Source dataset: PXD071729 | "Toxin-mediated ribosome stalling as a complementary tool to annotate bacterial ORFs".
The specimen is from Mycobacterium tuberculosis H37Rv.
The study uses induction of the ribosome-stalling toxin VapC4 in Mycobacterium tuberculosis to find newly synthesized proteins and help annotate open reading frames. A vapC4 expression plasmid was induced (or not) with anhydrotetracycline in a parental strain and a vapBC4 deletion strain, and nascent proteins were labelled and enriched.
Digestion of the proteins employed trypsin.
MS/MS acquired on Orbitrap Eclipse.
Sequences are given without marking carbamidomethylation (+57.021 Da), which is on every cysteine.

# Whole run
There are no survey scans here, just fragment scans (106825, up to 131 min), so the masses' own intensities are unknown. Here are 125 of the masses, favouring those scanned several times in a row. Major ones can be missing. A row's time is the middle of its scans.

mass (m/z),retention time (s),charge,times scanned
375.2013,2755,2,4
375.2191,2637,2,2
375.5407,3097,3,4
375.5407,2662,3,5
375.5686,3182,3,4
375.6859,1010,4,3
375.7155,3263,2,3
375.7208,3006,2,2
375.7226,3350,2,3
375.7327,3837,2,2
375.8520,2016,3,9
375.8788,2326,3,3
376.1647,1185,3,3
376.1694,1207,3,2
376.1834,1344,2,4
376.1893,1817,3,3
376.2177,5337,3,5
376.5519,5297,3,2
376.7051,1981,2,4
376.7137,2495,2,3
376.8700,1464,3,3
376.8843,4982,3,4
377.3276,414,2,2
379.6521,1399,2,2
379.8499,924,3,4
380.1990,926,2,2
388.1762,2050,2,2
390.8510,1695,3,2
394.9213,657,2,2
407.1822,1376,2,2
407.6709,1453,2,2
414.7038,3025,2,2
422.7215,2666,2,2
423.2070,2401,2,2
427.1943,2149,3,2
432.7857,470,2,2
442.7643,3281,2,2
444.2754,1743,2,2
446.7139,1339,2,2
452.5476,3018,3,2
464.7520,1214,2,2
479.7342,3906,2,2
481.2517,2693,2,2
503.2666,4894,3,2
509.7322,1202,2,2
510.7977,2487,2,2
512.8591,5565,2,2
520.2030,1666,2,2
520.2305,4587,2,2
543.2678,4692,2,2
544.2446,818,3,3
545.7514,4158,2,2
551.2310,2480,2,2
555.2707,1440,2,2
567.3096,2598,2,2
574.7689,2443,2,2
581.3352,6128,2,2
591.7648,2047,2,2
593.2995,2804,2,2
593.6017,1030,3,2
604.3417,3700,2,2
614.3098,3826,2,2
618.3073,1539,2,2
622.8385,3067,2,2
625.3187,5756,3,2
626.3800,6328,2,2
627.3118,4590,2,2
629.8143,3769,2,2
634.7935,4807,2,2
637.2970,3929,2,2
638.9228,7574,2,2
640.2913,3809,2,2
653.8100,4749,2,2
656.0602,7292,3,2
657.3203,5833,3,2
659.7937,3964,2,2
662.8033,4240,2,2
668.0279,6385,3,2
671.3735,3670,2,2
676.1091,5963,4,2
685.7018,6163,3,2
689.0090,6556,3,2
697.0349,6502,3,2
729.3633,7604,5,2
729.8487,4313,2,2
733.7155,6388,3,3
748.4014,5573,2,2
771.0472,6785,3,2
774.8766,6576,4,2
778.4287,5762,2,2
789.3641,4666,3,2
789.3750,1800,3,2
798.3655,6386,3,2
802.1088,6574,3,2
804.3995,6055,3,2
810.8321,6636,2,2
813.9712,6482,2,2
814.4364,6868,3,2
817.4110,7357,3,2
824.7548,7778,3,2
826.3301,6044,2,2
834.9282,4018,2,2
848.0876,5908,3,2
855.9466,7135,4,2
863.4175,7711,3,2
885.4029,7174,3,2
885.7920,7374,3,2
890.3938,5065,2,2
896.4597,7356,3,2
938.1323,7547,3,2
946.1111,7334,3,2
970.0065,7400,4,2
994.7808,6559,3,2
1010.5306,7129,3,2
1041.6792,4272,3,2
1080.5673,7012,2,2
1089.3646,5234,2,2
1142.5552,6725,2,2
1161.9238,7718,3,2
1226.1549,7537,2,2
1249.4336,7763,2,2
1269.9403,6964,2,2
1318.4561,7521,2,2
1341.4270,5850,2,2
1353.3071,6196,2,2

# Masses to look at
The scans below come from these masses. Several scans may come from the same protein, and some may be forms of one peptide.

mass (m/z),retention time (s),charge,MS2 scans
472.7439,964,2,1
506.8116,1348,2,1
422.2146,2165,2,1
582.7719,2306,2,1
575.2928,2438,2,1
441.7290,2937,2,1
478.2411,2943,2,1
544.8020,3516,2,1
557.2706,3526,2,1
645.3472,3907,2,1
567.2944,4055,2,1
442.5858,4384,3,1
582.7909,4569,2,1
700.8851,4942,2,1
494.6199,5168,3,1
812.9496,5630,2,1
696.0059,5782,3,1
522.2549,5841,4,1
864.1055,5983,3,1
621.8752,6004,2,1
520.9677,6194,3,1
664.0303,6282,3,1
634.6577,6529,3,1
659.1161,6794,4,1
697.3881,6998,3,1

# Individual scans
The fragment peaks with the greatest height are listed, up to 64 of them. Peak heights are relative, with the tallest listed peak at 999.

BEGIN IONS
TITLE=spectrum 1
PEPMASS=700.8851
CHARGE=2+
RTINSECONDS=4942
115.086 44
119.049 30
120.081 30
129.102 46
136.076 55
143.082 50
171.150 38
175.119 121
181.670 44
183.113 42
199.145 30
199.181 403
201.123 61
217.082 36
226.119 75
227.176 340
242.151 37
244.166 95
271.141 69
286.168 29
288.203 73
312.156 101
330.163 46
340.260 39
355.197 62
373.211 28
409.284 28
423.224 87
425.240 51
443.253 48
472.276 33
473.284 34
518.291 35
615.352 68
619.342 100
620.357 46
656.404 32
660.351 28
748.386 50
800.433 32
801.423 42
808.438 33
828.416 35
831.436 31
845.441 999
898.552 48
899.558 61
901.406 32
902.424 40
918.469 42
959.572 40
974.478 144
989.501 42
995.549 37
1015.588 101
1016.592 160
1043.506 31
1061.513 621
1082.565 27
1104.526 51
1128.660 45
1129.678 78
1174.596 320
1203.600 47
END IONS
Potential peptides: {"LLISEPETTELR": 0.99}
From: Ribonuclease VapC47 (vapC47, P9WF49)
Explained peaks:
m/z 845.441: y7
m/z 1061.513: y9
m/z 199.181: a2
m/z 227.176: b2
m/z 1174.596: y10
m/z 974.478: y8
m/z 175.119: y1
m/z 619.342: y5
m/z 423.224: y7^2
m/z 288.203: y2
m/z 201.123: IS internal
m/z 748.386: y6
m/z 443.253: LISE internal
m/z 183.113: IS-H2O internal
m/z 340.260: b3
m/z 217.082: SE internal
m/z 518.291: y4
m/z 828.416: y7-NH3
m/z 1043.506: y9-H2O
m/z 409.284: b4-H2O

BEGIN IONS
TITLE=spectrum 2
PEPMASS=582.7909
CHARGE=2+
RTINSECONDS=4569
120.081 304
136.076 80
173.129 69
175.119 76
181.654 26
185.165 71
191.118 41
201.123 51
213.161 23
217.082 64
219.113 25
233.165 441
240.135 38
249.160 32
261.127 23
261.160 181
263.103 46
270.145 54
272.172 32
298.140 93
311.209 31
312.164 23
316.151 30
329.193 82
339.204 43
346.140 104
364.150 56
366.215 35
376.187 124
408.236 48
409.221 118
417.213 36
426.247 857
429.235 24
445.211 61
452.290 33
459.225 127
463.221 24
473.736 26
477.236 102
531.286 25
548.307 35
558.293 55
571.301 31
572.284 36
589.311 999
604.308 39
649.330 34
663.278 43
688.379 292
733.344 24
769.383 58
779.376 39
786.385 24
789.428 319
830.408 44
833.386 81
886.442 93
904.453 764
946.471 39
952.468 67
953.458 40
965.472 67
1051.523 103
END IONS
Potential peptides: {"FALGIM[+15.9949]DEPR": 0.90}
From: ESX-1 secretion system protein EccCb1 (eccCb1, P9WNB1)
Explained peaks:
m/z 120.081: F immonium
m/z 833.386: y7
m/z 175.119: y1
m/z 769.383: y7-CH4SO
m/z 663.278: y5
m/z 191.118: a2
m/z 946.471: y8
m/z 272.172: y2
m/z 473.736: y8^2
m/z 219.113: b2
Probable second peptide in the scan: LFDTVYPPGR (2+, m/z 582.81): b2 261.160, y3 329.193, b3 376.187, y4 426.247, b4 477.236, y5 589.311, y6 688.379, y7 789.428, y8 904.453, y9 1051.523

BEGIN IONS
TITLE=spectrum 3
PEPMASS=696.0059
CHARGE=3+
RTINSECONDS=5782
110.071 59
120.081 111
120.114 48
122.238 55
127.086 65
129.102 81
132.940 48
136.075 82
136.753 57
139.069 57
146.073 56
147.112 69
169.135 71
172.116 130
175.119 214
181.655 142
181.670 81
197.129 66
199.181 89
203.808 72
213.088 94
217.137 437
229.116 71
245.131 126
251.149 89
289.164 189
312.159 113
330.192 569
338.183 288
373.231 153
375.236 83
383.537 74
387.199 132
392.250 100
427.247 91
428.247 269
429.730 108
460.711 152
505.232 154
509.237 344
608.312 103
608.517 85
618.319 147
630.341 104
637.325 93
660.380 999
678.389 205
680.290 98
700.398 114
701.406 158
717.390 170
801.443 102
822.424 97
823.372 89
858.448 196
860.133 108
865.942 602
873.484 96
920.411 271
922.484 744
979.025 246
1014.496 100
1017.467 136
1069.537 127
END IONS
Potential peptides: {"IHLHELDPNPPGPESDYR": 0.90}
From: ESX-1 secretion system protein EccCb1 (eccCb1, P9WNB1)
Explained peaks:
m/z 509.237: y9^2
m/z 338.183: y2
m/z 920.411: y8
m/z 175.119: y1
m/z 858.448: b7
m/z 460.711: y8^2
m/z 1017.467: y9
m/z 1069.537: b9
m/z 429.730: b7^2
m/z 630.341: b5
m/z 823.372: y7
m/z 251.149: b2
m/z 136.075: Y immonium
m/z 110.071: H immonium

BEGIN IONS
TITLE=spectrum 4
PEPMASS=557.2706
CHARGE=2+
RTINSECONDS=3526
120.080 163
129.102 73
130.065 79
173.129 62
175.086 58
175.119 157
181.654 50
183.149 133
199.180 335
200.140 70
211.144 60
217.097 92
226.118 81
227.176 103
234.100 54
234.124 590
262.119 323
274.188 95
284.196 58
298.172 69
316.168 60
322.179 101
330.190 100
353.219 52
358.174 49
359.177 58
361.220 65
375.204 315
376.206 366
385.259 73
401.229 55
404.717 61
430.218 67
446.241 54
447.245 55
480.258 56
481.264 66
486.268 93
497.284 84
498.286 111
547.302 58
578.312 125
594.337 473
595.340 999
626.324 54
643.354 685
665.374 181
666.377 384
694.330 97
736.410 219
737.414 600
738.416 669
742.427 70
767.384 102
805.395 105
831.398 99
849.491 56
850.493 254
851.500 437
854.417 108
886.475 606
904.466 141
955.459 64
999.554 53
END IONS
Potential peptides: {"GTTSGYWSVR": 0.90}
From: Conserved protein (Rv1056, O53404)
Explained peaks:
m/z 175.119: y1
m/z 854.417: y7
m/z 767.384: y6
m/z 274.188: y2
m/z 361.220: y3
m/z 955.459: y8
m/z 547.302: y4
Probable second peptide in the scan: NFLAAPPPQR (2+, m/z 555.81): b2 262.119, b3 375.204, b4 446.241, y4 497.284, y5 594.337, y6 665.374, y7 736.410, y8 849.491

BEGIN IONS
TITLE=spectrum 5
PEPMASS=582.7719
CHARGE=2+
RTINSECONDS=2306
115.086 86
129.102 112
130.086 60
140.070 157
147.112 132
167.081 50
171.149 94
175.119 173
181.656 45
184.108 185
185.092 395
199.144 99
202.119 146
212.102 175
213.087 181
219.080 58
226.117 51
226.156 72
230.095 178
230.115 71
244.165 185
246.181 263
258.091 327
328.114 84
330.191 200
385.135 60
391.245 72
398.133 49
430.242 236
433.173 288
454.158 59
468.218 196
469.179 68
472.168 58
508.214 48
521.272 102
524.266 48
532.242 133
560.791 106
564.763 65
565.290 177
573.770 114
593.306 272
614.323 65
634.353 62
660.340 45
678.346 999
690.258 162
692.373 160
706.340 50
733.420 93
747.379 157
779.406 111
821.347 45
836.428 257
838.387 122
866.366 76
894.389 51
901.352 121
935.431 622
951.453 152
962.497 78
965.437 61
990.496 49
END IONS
Potential peptides: {"QTPCPGYDVK": 0.99}
From: Conserved protein (Rv3773c, P72040)
Explained peaks:
m/z 678.346: y6
m/z 935.431: y8
m/z 433.173: PGYD internal
m/z 246.181: y2
m/z 468.218: y8^2
m/z 213.087: b2-NH3
m/z 212.102: b2-H2O
m/z 690.258: PCPGYD internal
m/z 202.119: a2
m/z 532.242: PGYDV internal
m/z 147.112: y1
m/z 838.387: y7
m/z 901.352: b8-H2O
m/z 573.770: parent-H2O^2
m/z 129.102: y1-H2O
m/z 230.115: b2
m/z 469.179: b4-H2O
m/z 130.086: y1-NH3
m/z 524.266: y4
m/z 821.347: y7-NH3
m/z 660.340: y6-H2O

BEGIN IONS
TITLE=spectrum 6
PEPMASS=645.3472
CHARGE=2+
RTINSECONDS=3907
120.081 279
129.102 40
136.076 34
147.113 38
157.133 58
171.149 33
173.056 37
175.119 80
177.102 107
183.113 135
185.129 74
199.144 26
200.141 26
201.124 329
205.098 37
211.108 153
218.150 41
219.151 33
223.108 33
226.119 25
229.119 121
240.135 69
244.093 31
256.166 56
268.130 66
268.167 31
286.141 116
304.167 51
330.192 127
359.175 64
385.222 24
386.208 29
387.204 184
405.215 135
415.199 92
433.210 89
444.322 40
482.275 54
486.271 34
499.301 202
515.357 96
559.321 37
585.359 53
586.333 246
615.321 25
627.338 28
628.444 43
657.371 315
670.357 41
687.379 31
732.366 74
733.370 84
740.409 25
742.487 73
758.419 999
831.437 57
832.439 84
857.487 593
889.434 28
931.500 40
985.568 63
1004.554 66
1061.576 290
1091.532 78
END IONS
Potential peptides: {"EVGFVTASPGAVR": 0.99}
From: Ribonuclease VapC47 (vapC47, P9WF49)
Explained peaks:
m/z 758.419: y8
m/z 857.487: y9
m/z 201.124: a2
m/z 657.371: y7
m/z 1061.576: y11
m/z 120.081: F immonium
m/z 586.333: y6
m/z 499.301: y5
m/z 211.108: b2-H2O
m/z 405.215: a4
m/z 229.119: b2
m/z 286.141: b3
m/z 177.102: GF-CO internal
m/z 415.199: b4-H2O
m/z 433.210: b4
m/z 175.119: y1
m/z 1004.554: y10
m/z 268.130: b3-H2O
m/z 482.275: y5-NH3
m/z 304.167: VGF internal
m/z 205.098: GF internal
m/z 740.409: y8-H2O
m/z 226.119: PGA internal
m/z 615.321: b6-H2O
m/z 385.222: y4-NH3

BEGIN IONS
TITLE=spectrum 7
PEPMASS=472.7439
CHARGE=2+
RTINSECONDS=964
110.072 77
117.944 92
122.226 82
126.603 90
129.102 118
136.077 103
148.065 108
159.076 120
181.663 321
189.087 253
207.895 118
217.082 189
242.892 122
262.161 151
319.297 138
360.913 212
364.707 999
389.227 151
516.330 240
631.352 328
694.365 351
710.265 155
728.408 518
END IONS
Potential peptides: {"SEPDKVNR": 0.90}
From: ESX-1 secretion system protein EccCb1 (eccCb1, P9WNB1)
Explained peaks:
m/z 364.707: y6^2
m/z 728.408: y6
m/z 631.352: y5
m/z 189.087: a2
m/z 516.330: y4
m/z 217.082: b2

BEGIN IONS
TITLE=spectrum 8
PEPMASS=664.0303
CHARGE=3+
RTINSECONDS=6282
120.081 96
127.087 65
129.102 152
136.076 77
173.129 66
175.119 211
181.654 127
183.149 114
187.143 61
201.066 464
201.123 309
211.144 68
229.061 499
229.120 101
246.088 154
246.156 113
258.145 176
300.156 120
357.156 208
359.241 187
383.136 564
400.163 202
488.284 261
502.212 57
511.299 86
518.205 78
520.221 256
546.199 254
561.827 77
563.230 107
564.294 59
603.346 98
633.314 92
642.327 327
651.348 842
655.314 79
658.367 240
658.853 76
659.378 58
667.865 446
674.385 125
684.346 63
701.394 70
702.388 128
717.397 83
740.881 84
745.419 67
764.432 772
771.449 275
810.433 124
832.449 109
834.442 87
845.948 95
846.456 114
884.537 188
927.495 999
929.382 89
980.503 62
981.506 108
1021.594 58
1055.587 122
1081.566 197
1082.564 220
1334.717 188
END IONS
Potential peptides: {"SGLLDAVPDTHLLGAGAINR": 0.99}
From: ESX-1 secretion system protein EccCb1 (eccCb1, P9WNB1)
Explained peaks:
m/z 667.865: y13^2
m/z 771.449: y8
m/z 658.367: y7
m/z 175.119: y1
m/z 884.537: y9
m/z 1334.717: y13
m/z 258.145: b3
m/z 810.433: y16^2
m/z 511.299: y10^2
m/z 717.397: y14^2
m/z 561.827: y11^2
m/z 658.853: y13-H2O^2
m/z 1021.594: y10

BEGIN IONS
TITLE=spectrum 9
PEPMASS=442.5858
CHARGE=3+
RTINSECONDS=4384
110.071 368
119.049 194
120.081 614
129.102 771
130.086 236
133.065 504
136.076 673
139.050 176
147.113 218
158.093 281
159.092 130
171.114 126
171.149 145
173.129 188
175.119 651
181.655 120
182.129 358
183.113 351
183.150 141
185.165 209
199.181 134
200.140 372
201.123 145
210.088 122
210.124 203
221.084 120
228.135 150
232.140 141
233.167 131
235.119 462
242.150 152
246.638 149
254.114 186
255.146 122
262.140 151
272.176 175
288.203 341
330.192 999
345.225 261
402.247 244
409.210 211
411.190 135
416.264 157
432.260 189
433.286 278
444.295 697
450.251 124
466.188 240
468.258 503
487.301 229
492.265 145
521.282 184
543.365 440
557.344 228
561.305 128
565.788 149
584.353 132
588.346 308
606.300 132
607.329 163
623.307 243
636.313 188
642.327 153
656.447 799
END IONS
Potential peptides: {"LPPTDLTTAQLR": 0.90}
From: ESX-1 secretion system protein EccCb1 (eccCb1, P9WNB1)
Explained peaks:
m/z 175.119: y1
m/z 288.203: y2
m/z 588.346: y5
m/z 158.093: y1-NH3
m/z 487.301: y4
m/z 416.264: y3
m/z 183.150: a2
m/z 450.251: y8-H2O^2

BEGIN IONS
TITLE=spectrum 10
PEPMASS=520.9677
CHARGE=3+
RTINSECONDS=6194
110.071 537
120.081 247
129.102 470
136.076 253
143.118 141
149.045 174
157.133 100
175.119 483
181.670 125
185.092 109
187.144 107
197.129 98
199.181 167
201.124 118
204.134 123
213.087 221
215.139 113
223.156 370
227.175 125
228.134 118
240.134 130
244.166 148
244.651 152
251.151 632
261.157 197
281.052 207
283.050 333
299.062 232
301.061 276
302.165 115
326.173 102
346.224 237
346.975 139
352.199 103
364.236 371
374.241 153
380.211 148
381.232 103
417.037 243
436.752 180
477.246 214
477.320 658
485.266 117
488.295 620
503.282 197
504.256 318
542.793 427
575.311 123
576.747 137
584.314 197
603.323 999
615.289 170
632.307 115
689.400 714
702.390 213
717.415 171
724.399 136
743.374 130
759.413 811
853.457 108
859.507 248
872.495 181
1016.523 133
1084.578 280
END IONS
Potential peptides: {"HLIIPDLGVDGQKR": 0.99}
From: Probable adenylyltransferase/sulfurtransferase MoeZ (moeZ, P9WMN7)
Explained peaks:
m/z 603.323: y5
m/z 759.413: y7
m/z 689.400: b6
m/z 477.320: b4
m/z 251.151: b2
m/z 488.295: y4
m/z 110.071: H immonium
m/z 175.119: y1
m/z 542.793: y10^2
m/z 364.236: b3
m/z 223.156: a2
m/z 1084.578: y10
m/z 859.507: b8
m/z 346.224: b3-H2O
m/z 213.087: PD internal
m/z 702.390: y6
m/z 872.495: y8
m/z 436.752: y8^2
m/z 199.181: LI-CO internal
m/z 244.651: y4^2
m/z 380.211: y7^2
m/z 227.175: LI internal
m/z 302.165: y5^2
m/z 185.092: PD-CO internal
m/z 326.173: IPD internal

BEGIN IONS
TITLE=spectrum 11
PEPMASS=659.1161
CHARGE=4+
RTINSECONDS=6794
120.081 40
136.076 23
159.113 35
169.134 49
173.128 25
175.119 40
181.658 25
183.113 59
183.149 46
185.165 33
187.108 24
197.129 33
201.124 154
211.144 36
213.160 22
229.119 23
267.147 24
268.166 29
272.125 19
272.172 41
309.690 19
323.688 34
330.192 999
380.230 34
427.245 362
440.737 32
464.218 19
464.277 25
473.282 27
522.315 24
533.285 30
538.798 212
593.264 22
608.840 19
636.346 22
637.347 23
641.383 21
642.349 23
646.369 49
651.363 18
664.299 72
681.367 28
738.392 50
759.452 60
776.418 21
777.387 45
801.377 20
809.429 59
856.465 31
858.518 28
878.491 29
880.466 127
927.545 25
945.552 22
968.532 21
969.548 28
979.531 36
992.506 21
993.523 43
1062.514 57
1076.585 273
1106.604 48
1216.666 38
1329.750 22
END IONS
Potential peptides: {"EVPGVAHALLVSVDGLPVAASEHLPR": 0.90}
From: Serine protease inhibitor Rv3364c (Rv3364c, O50393)
Explained peaks:
m/z 1076.585: y10
m/z 538.798: y10^2
m/z 201.124: a2
m/z 880.466: y8
m/z 809.429: y7
m/z 738.392: y6
m/z 272.172: y2
m/z 175.119: y1
m/z 979.531: y9
m/z 440.737: y8^2
m/z 856.465: b9-H2O
m/z 533.285: PGVAHA internal
m/z 268.166: GLP internal
m/z 878.491: parent^3
m/z 969.548: b10-H2O
m/z 681.367: y13^2
m/z 522.315: y4
m/z 229.119: b2
m/z 272.125: VDG internal
m/z 651.363: y5

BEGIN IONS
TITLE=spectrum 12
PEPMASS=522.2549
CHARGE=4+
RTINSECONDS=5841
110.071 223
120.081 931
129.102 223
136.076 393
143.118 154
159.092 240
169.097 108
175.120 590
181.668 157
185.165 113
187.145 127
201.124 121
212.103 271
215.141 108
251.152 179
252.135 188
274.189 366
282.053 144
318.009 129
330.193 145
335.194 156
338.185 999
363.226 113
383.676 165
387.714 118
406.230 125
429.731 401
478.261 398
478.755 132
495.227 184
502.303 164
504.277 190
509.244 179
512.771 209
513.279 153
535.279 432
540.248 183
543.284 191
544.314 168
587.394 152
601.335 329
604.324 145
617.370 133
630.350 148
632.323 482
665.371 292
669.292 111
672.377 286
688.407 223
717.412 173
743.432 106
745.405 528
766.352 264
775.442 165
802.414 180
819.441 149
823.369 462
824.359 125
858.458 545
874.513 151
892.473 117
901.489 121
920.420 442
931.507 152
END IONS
Same neutral mass as scan 3, at another charge. The peaks in common include that scan's b5, b7, b7^2, y1, y2, y7, y8 and y9^2.
Potential peptides: {"IHLHELDPNPPGPESDYR": 0.99}
From: ESX-1 secretion system protein EccCb1 (eccCb1, P9WNB1)
Explained peaks:
m/z 338.185: y2
m/z 175.120: y1
m/z 858.458: b7
m/z 632.323: b11^2
m/z 823.369: y7
m/z 920.420: y8
m/z 535.279: b9^2
m/z 429.731: b7^2
m/z 478.261: b8^2
m/z 136.076: Y immonium
m/z 212.103: PN internal
m/z 766.352: y6
m/z 110.071: H immonium
m/z 252.135: PPG internal
m/z 495.227: HELD internal
m/z 540.248: y4
m/z 251.152: b2
m/z 509.244: y9^2
m/z 383.676: y6^2
m/z 630.350: b5
m/z 669.292: y5
m/z 743.432: b6
Probable second peptide in the scan: GAGPLKDYVYIDVR (3+, m/z 522.62): y2 274.189, y4 502.303, y5 665.371, b8 802.414, b9 901.489

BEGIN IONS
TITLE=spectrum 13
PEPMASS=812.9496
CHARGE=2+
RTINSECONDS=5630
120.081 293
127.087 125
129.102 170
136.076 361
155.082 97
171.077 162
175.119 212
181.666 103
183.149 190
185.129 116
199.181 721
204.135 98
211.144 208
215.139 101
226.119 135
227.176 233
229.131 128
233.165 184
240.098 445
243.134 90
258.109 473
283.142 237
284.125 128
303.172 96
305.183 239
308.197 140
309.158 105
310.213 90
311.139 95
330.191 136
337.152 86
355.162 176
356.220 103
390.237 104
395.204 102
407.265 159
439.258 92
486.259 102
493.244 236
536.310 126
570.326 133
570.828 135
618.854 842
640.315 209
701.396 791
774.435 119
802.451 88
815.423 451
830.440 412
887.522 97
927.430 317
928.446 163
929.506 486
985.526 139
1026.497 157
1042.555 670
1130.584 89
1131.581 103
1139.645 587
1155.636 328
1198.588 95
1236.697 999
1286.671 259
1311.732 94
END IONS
Potential peptides: {"STSLPPLVEPASALSR": 0.90}
From: Probable adenylyltransferase/sulfurtransferase MoeZ (moeZ, P9WMN7)
Explained peaks:
m/z 1236.697: y12
m/z 618.854: y12^2
m/z 701.396: y7
m/z 1139.645: y11
m/z 929.506: y9
m/z 258.109: b3-H2O
m/z 830.440: y8
m/z 175.119: y1
m/z 171.077: b2-H2O
m/z 407.265: PPLV internal
m/z 308.197: LPP internal
m/z 570.828: y11^2 iso1
m/z 570.326: y11^2
m/z 536.310: PPLVE internal
m/z 486.259: b5
m/z 439.258: PLVE internal
m/z 310.213: PLV internal
Probable second peptide in the scan: LIEATAVSAEFGMTGK (2+, m/z 812.92): y2 204.135, b2 227.176, y3 305.183, b3 356.220, y5 493.244, y6 640.315, y9 927.430, b10 985.526, y10 1026.497, y12 1198.588

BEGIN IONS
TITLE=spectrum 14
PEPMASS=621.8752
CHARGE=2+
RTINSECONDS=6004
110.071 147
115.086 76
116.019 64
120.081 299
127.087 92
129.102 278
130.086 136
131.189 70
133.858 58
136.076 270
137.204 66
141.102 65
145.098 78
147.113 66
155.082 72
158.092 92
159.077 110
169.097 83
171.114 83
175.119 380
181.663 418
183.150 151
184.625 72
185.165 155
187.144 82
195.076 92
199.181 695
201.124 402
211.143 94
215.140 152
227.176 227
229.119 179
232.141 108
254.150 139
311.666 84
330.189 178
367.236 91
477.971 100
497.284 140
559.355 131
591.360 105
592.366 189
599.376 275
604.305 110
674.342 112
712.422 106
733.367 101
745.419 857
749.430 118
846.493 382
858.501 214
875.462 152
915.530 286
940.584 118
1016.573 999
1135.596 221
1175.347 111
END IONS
Potential peptides: {"LITGIGETLLGR": 0.99}
From: Probable adenylyltransferase/sulfurtransferase MoeZ (moeZ, P9WMN7)
Explained peaks:
m/z 1016.573: y10
m/z 745.419: y7
m/z 199.181: a2
m/z 175.119: y1
m/z 915.530: y9
m/z 227.176: b2
m/z 858.501: y8
m/z 559.355: y5
m/z 232.141: y2
m/z 158.092: y1-NH3
m/z 367.236: b4-H2O

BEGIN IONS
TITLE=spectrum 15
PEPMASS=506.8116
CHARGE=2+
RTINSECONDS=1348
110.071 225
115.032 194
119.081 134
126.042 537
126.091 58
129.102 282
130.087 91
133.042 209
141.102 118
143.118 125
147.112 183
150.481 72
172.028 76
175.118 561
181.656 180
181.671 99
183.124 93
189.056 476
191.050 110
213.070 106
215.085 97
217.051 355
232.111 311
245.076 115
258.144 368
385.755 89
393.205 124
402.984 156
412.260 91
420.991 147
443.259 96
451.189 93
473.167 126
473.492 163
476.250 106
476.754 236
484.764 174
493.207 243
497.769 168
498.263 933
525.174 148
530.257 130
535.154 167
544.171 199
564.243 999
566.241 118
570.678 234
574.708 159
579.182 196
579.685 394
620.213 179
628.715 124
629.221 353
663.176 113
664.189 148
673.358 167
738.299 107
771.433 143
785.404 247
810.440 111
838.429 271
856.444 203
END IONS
Potential peptides: {"KLIKPEER": 0.90}
From: Conserved protein (Rv3773c, P72040)
Explained peaks:
m/z 175.118: y1
m/z 771.433: y6
m/z 530.257: y4

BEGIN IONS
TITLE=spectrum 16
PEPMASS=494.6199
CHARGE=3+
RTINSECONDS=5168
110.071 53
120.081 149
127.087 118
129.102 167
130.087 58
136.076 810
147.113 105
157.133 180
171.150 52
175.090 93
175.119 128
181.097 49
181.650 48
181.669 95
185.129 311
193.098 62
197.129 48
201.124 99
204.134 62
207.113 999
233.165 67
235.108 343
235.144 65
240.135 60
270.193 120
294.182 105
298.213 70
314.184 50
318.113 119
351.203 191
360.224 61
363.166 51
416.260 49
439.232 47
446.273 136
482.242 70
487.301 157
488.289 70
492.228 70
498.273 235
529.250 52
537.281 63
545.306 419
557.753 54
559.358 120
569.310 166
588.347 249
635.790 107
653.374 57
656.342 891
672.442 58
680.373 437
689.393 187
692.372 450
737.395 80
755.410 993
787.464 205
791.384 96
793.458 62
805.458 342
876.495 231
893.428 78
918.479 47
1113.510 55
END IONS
Relative to scan 9, the neutral mass is about 156.10 Da heavier. The peaks in common include scan 9's y1, y3, y4 and y5.
Potential peptides: {"RLPPTDLTTAQLR": 0.99}
From: ESX-1 secretion system protein EccCb1 (eccCb1, P9WNB1)
Explained peaks:
m/z 680.373: b6
m/z 588.347: y5
m/z 876.495: b8-H2O
m/z 689.393: y6
m/z 487.301: y4
m/z 175.119: y1
m/z 270.193: b2
m/z 127.087: b2-NH3^2
m/z 793.458: b7
m/z 416.260: y3
Probable second peptide in the scan: AYVSAFGFK (2+, m/z 495.26): y1 147.113, b2 235.108, y2 294.182, y3 351.203, y4 498.273, y5 569.310, y6 656.342, y7 755.410, y8 918.479

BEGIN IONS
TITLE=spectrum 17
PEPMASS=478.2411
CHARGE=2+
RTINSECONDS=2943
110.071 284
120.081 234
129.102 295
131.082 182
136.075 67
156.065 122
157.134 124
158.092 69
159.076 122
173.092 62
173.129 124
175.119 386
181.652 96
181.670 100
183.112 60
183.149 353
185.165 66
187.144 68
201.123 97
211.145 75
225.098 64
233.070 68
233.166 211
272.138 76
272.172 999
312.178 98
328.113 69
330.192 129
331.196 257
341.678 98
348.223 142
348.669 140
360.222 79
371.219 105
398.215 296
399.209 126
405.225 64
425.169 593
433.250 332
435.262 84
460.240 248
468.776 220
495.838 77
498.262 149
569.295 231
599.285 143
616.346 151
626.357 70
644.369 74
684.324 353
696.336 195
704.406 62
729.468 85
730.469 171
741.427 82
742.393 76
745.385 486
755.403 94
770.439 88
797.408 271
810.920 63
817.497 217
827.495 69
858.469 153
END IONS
Potential peptides: {"SALDAWHR": 0.99}
From: Conserved protein (Rv3773c, P72040)
Explained peaks:
m/z 175.119: y1
m/z 684.324: y5
m/z 110.071: H immonium
m/z 797.408: y6
m/z 569.295: y4
m/z 131.082: a2
m/z 498.262: y3
m/z 399.209: y6^2
m/z 159.076: b2
m/z 312.178: y2
m/z 158.092: y1-NH3

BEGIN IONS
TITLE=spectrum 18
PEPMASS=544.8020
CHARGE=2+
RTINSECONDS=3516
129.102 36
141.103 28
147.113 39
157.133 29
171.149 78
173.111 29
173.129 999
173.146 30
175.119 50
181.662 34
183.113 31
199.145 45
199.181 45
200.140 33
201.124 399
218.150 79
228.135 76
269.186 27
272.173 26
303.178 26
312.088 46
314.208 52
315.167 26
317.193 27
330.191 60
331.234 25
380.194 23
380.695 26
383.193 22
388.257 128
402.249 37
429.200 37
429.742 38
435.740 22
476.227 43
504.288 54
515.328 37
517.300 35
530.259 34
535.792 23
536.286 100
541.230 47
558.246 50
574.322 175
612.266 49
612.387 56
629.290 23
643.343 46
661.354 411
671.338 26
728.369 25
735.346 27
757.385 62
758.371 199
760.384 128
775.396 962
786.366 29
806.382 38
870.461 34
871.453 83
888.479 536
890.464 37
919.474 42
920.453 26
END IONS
Potential peptides: {"SLINSGEGLAK": 0.99}
From: Probable adenylyltransferase/sulfurtransferase MoeZ (moeZ, P9WMN7)
Explained peaks:
m/z 173.129: a2
m/z 775.396: y8
m/z 888.479: y9
m/z 661.354: y7
m/z 201.124: b2
m/z 758.371: b8
m/z 574.322: y6
m/z 388.257: y4
m/z 536.286: parent-NH3^2
m/z 871.453: b9
m/z 218.150: y2
m/z 228.135: IN internal
m/z 757.385: y8-H2O
m/z 314.208: b3
m/z 643.343: y7-H2O
m/z 147.113: y1
m/z 129.102: y1-H2O
m/z 517.300: y5
m/z 200.140: y2-H2O
m/z 183.113: b2-H2O
m/z 315.167: INS internal
m/z 331.234: y3
m/z 535.792: parent-H2O^2
m/z 435.740: y9-H2O^2

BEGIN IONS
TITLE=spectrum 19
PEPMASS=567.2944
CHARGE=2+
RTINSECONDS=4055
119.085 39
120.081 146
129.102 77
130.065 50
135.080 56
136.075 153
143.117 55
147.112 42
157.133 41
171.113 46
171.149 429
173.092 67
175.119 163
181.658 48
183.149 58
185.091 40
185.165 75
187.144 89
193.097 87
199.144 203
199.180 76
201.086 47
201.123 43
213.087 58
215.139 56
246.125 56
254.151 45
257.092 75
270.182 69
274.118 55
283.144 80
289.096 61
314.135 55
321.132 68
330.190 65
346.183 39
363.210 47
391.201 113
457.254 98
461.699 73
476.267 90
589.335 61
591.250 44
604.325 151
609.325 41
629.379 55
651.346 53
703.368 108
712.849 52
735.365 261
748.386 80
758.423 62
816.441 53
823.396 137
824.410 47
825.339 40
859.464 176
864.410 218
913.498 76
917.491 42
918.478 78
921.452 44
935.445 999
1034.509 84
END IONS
Potential peptides: {"VVAEMQAVMR": 0.99}
From: ESX-1 secretion system protein EccCb1 (eccCb1, P9WNB1)
Explained peaks:
m/z 935.445: y8
m/z 171.149: a2
m/z 735.365: y6
m/z 864.410: y7
m/z 199.144: b2
m/z 175.119: y1
m/z 604.325: y5
m/z 476.267: y4
m/z 1034.509: y9
m/z 270.182: b3
m/z 173.092: AE-CO internal
m/z 143.117: VA-CO internal
m/z 201.086: AE internal
m/z 171.113: VA internal

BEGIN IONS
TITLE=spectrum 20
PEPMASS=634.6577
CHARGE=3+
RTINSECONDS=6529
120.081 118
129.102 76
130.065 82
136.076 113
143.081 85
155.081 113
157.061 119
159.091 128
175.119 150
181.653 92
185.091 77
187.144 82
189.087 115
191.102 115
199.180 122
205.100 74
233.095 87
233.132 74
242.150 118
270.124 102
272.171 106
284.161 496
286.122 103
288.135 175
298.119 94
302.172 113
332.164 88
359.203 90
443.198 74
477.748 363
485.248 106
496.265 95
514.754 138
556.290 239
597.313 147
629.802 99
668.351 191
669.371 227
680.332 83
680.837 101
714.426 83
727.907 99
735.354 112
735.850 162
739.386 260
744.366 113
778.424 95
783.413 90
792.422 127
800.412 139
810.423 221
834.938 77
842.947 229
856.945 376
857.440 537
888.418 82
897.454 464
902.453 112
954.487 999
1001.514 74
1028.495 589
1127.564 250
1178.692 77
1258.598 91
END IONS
Potential peptides: {"STLLQTMVMSAAATHSPR": 0.99}
From: ESX-1 secretion system protein EccCb1 (eccCb1, P9WNB1)
Explained peaks:
m/z 1028.495: y10
m/z 857.440: y16^2
m/z 284.161: b3-H2O
m/z 897.454: y9
m/z 739.386: y7
m/z 1127.564: y11
m/z 810.423: y8
m/z 668.351: y6
m/z 735.850: y14-NH3^2
m/z 175.119: y1
m/z 597.313: y5
m/z 514.754: y10^2
m/z 792.422: y8-H2O
m/z 242.150: LQ internal
m/z 189.087: b2
m/z 302.172: b3
m/z 744.366: y14^2
m/z 735.354: y14-H2O^2
m/z 272.171: y2
m/z 680.837: y13^2 iso1
m/z 629.802: y12^2
m/z 496.265: y4
m/z 1258.598: y12
m/z 359.203: y3
m/z 332.164: TMV internal
m/z 233.095: TM internal
m/z 143.081: AA internal
m/z 680.332: y13^2
m/z 185.091: SP internal
m/z 205.100: TM-CO internal
Probable second peptide in the scan: EWPGMLAFYR (2+, m/z 635.31): y3 485.248, y4 556.290, y5 669.371, y6 800.412, y8 954.487

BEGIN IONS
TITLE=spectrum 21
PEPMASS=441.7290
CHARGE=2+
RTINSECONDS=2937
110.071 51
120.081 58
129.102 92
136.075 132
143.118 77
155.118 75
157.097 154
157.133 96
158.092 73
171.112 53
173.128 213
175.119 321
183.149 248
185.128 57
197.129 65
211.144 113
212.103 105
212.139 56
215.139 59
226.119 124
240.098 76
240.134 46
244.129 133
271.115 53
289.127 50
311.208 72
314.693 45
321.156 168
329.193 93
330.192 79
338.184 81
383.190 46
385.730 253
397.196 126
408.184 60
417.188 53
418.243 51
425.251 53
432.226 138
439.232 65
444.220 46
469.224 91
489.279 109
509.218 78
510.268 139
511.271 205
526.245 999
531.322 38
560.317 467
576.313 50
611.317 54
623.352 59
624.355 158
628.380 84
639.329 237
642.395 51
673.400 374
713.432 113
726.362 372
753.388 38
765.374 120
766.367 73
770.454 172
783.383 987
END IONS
Potential peptides: {"VGSIGMYR": 0.99}
From: ESX-1 secretion system protein EccCb1 (eccCb1, P9WNB1)
Explained peaks:
m/z 526.245: y4
m/z 783.383: y7
m/z 726.362: y6
m/z 175.119: y1
m/z 639.329: y5
m/z 321.156: y2-NH3
m/z 157.097: b2
m/z 244.129: b3
m/z 136.075: Y immonium
m/z 226.119: b3-H2O
m/z 765.374: y7-H2O
m/z 129.102: a2
m/z 469.224: y3
m/z 338.184: y2
m/z 509.218: y4-NH3
m/z 143.118: IG-CO internal
m/z 158.092: y1-NH3
m/z 171.112: IG internal
m/z 383.190: y7-H2O^2

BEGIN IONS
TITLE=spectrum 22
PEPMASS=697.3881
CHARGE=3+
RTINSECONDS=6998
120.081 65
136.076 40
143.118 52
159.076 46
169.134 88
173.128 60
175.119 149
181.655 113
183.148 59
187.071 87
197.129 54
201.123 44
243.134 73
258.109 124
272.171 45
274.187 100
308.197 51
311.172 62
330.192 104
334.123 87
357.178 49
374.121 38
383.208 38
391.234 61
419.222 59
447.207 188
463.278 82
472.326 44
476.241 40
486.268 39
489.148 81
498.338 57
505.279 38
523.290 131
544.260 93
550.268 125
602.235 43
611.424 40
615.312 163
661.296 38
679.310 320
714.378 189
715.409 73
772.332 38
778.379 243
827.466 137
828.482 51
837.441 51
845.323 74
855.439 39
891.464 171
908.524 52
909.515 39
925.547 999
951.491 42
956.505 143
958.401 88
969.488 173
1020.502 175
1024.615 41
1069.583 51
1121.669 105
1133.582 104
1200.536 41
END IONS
Potential peptides: {"M[+15.9949]WLPPLTNPVPLNELIAR": 0.99}
From: ESX-1 secretion system protein EccCb1 (eccCb1, P9WNB1)
Explained peaks:
m/z 925.547: y8
m/z 447.207: b3
m/z 969.488: b8
m/z 175.119: y1
m/z 523.290: PPLTN internal
m/z 1121.669: y10
m/z 544.260: b4
m/z 334.123: b2
m/z 463.278: y8^2
m/z 715.409: y6
m/z 311.172: NPV internal
m/z 908.524: y8-NH3
m/z 308.197: LPP internal
m/z 837.441: b7-H2O
m/z 472.326: y4
m/z 1024.615: y9
m/z 855.439: b7
m/z 383.208: b3-CH4SO
Probable second peptide in the scan: ADAVDDEELLELVEM[+15.9949]EVR (3+, m/z 697.67): b2 187.071, b3 258.109, y2 274.187, b4 357.178, y4 550.268, y5 679.310, y6 778.379, b8 845.323, y7 891.464, b9 958.401, y8 1020.502, y9 1133.582, b11 1200.536

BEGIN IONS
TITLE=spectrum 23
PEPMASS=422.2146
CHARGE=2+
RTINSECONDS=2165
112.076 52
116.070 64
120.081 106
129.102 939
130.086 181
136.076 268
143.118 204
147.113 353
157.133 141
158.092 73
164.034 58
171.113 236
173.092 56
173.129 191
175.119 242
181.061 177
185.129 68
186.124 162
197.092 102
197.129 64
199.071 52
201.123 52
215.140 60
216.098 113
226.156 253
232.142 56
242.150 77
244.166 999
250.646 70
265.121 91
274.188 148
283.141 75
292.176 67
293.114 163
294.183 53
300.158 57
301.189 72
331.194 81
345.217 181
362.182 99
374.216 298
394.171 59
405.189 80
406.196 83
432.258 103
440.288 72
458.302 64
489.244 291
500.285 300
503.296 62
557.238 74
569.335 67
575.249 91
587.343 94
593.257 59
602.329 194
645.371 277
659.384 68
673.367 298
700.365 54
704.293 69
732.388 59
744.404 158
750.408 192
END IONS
Potential peptides: {"[+42.0106]-TAEPEVR": 0.90}
From: ESX-1 secretion system protein EccCb1 (eccCb1, P9WNB1)
Explained peaks:
m/z 500.285: y4
m/z 175.119: y1
m/z 274.188: y2
m/z 197.092: b2-H2O
m/z 158.092: y1-NH3
m/z 250.646: y4^2
m/z 116.070: a1
m/z 700.365: y6
Probable second peptide in the scan: VAALDAAGR (2+, m/z 422.24): b2 171.113, y2 232.142, b3 242.150, y4 374.216, y5 489.244, y6 602.329, y7 673.367, y8 744.404

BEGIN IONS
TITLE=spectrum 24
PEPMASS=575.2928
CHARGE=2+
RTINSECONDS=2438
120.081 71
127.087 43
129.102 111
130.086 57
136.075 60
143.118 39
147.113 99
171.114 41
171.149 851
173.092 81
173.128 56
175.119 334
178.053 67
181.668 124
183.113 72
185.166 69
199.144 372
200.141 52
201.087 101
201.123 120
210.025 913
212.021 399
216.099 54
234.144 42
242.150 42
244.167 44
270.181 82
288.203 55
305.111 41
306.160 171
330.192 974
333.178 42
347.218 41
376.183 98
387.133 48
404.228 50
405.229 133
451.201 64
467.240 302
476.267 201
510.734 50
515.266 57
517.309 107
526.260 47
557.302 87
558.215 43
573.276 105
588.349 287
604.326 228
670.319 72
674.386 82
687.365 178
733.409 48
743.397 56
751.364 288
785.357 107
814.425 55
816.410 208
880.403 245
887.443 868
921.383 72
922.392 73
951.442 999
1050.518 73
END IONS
Relative to scan 19, the neutral mass is about 16.00 Da heavier. Shared peaks include that scan's b2, b3, y1, y4 and y5. Moved by the same mass: scan 19's y6 to 751.364, y7 to 880.403, y8 to 951.442, y9 to 1050.518.
Potential peptides: {"VVAEM[+15.9949]QAVMR": 0.99}
From: ESX-1 secretion system protein EccCb1 (eccCb1, P9WNB1)
Explained peaks:
m/z 951.442: y8
m/z 887.443: y8-CH4SO
m/z 171.149: a2
m/z 199.144: b2
m/z 175.119: y1
m/z 751.364: y6
m/z 880.403: y7
m/z 604.326: y5
m/z 816.410: y7-CH4SO
m/z 476.267: y4
m/z 687.365: y6-CH4SO
m/z 306.160: y2
m/z 405.229: y3
m/z 376.183: y6^2
m/z 270.181: b3
m/z 1050.518: y9

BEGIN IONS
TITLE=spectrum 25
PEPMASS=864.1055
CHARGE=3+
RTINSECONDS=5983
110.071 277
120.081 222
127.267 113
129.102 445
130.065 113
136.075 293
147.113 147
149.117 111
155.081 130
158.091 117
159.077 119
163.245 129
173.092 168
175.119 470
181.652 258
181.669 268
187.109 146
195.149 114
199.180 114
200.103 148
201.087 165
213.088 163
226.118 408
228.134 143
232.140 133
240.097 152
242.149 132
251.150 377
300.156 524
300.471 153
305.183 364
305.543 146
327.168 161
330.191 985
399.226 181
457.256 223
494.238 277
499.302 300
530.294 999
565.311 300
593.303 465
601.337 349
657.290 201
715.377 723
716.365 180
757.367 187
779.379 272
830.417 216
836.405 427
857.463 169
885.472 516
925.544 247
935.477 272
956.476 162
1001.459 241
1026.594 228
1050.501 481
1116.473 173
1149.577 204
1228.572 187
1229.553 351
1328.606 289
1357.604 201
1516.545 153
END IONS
Potential peptides: {"HLQDVWGVDVSGAGGNIGIGGAPQTGK": 0.99}
From: ESX-1 secretion system protein EccCb1 (eccCb1, P9WNB1)
Explained peaks:
m/z 530.294: y5
m/z 715.377: y8
m/z 885.472: y10
m/z 1050.501: b9
m/z 593.303: b5
m/z 129.102: y1-H2O
m/z 836.405: b7
m/z 226.118: GAP internal
m/z 251.150: b2
m/z 305.183: y3
m/z 601.337: y6
m/z 565.311: a5
m/z 110.071: H immonium
m/z 494.238: b4
m/z 779.379: b6
m/z 935.477: b8
m/z 1149.577: b10
m/z 327.168: PQT internal
m/z 147.113: y1
m/z 187.109: y2-NH3
m/z 228.134: GIG internal

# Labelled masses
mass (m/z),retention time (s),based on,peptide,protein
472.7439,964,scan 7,SEPDKVNR,eccCb1
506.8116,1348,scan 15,KLIKPEER,Conserved protein (P72040)
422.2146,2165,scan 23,[+42.0106]-TAEPEVR,eccCb1
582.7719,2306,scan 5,QTPCPGYDVK,Conserved protein (P72040)
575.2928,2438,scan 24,VVAEM[+15.9949]QAVMR,eccCb1
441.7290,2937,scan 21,VGSIGMYR,eccCb1
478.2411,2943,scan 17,SALDAWHR,Conserved protein (P72040)
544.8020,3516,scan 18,SLINSGEGLAK,moeZ
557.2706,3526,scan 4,GTTSGYWSVR,Conserved protein (O53404)
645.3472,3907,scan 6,EVGFVTASPGAVR,vapC47
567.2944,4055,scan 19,VVAEMQAVMR,eccCb1
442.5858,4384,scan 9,LPPTDLTTAQLR,eccCb1
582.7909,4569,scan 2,FALGIM[+15.9949]DEPR,eccCb1
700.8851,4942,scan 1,LLISEPETTELR,vapC47
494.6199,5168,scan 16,RLPPTDLTTAQLR,eccCb1
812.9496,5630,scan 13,STSLPPLVEPASALSR,moeZ
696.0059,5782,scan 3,IHLHELDPNPPGPESDYR,eccCb1
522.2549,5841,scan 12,IHLHELDPNPPGPESDYR,eccCb1
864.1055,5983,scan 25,HLQDVWGVDVSGAGGNIGIGGAPQTGK,eccCb1
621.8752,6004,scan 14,LITGIGETLLGR,moeZ
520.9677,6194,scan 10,HLIIPDLGVDGQKR,moeZ
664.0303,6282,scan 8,SGLLDAVPDTHLLGAGAINR,eccCb1
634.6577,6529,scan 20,STLLQTMVMSAAATHSPR,eccCb1
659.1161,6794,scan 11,EVPGVAHALLVSVDGLPVAASEHLPR,Rv3364c
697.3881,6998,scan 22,M[+15.9949]WLPPLTNPVPLNELIAR,eccCb1

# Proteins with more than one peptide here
- Scans 1 and 6: 2 peptides of Ribonuclease VapC47 (vapC47, P9WF49). These scans cover residues 12-23 and 124-136 of its 136 residues.
- Scans 2, 3, 7, 8, 9, 12, 16, 19, 20, 21, 22, 23, 24 and 25: 12 peptides of ESX-1 secretion system protein EccCb1 (eccCb1, P9WNB1). These scans cover residues 2-8, 28-45, 53-62, 64-108, 138-155, 166-173, 328-345, 411-430 and 449-461 of its 591 residues.
- Scans 5, 15 and 17: 3 peptides of Conserved protein (Rv3773c, P72040). These scans cover residues 42-51, 91-98 and 156-163 of its 194 residues.
- Scans 10, 13, 14 and 18: 4 peptides of Probable adenylyltransferase/sulfurtransferase MoeZ (moeZ, P9WMN7). These scans cover residues 2-17, 26-39, 227-238 and 329-339 of its 392 residues.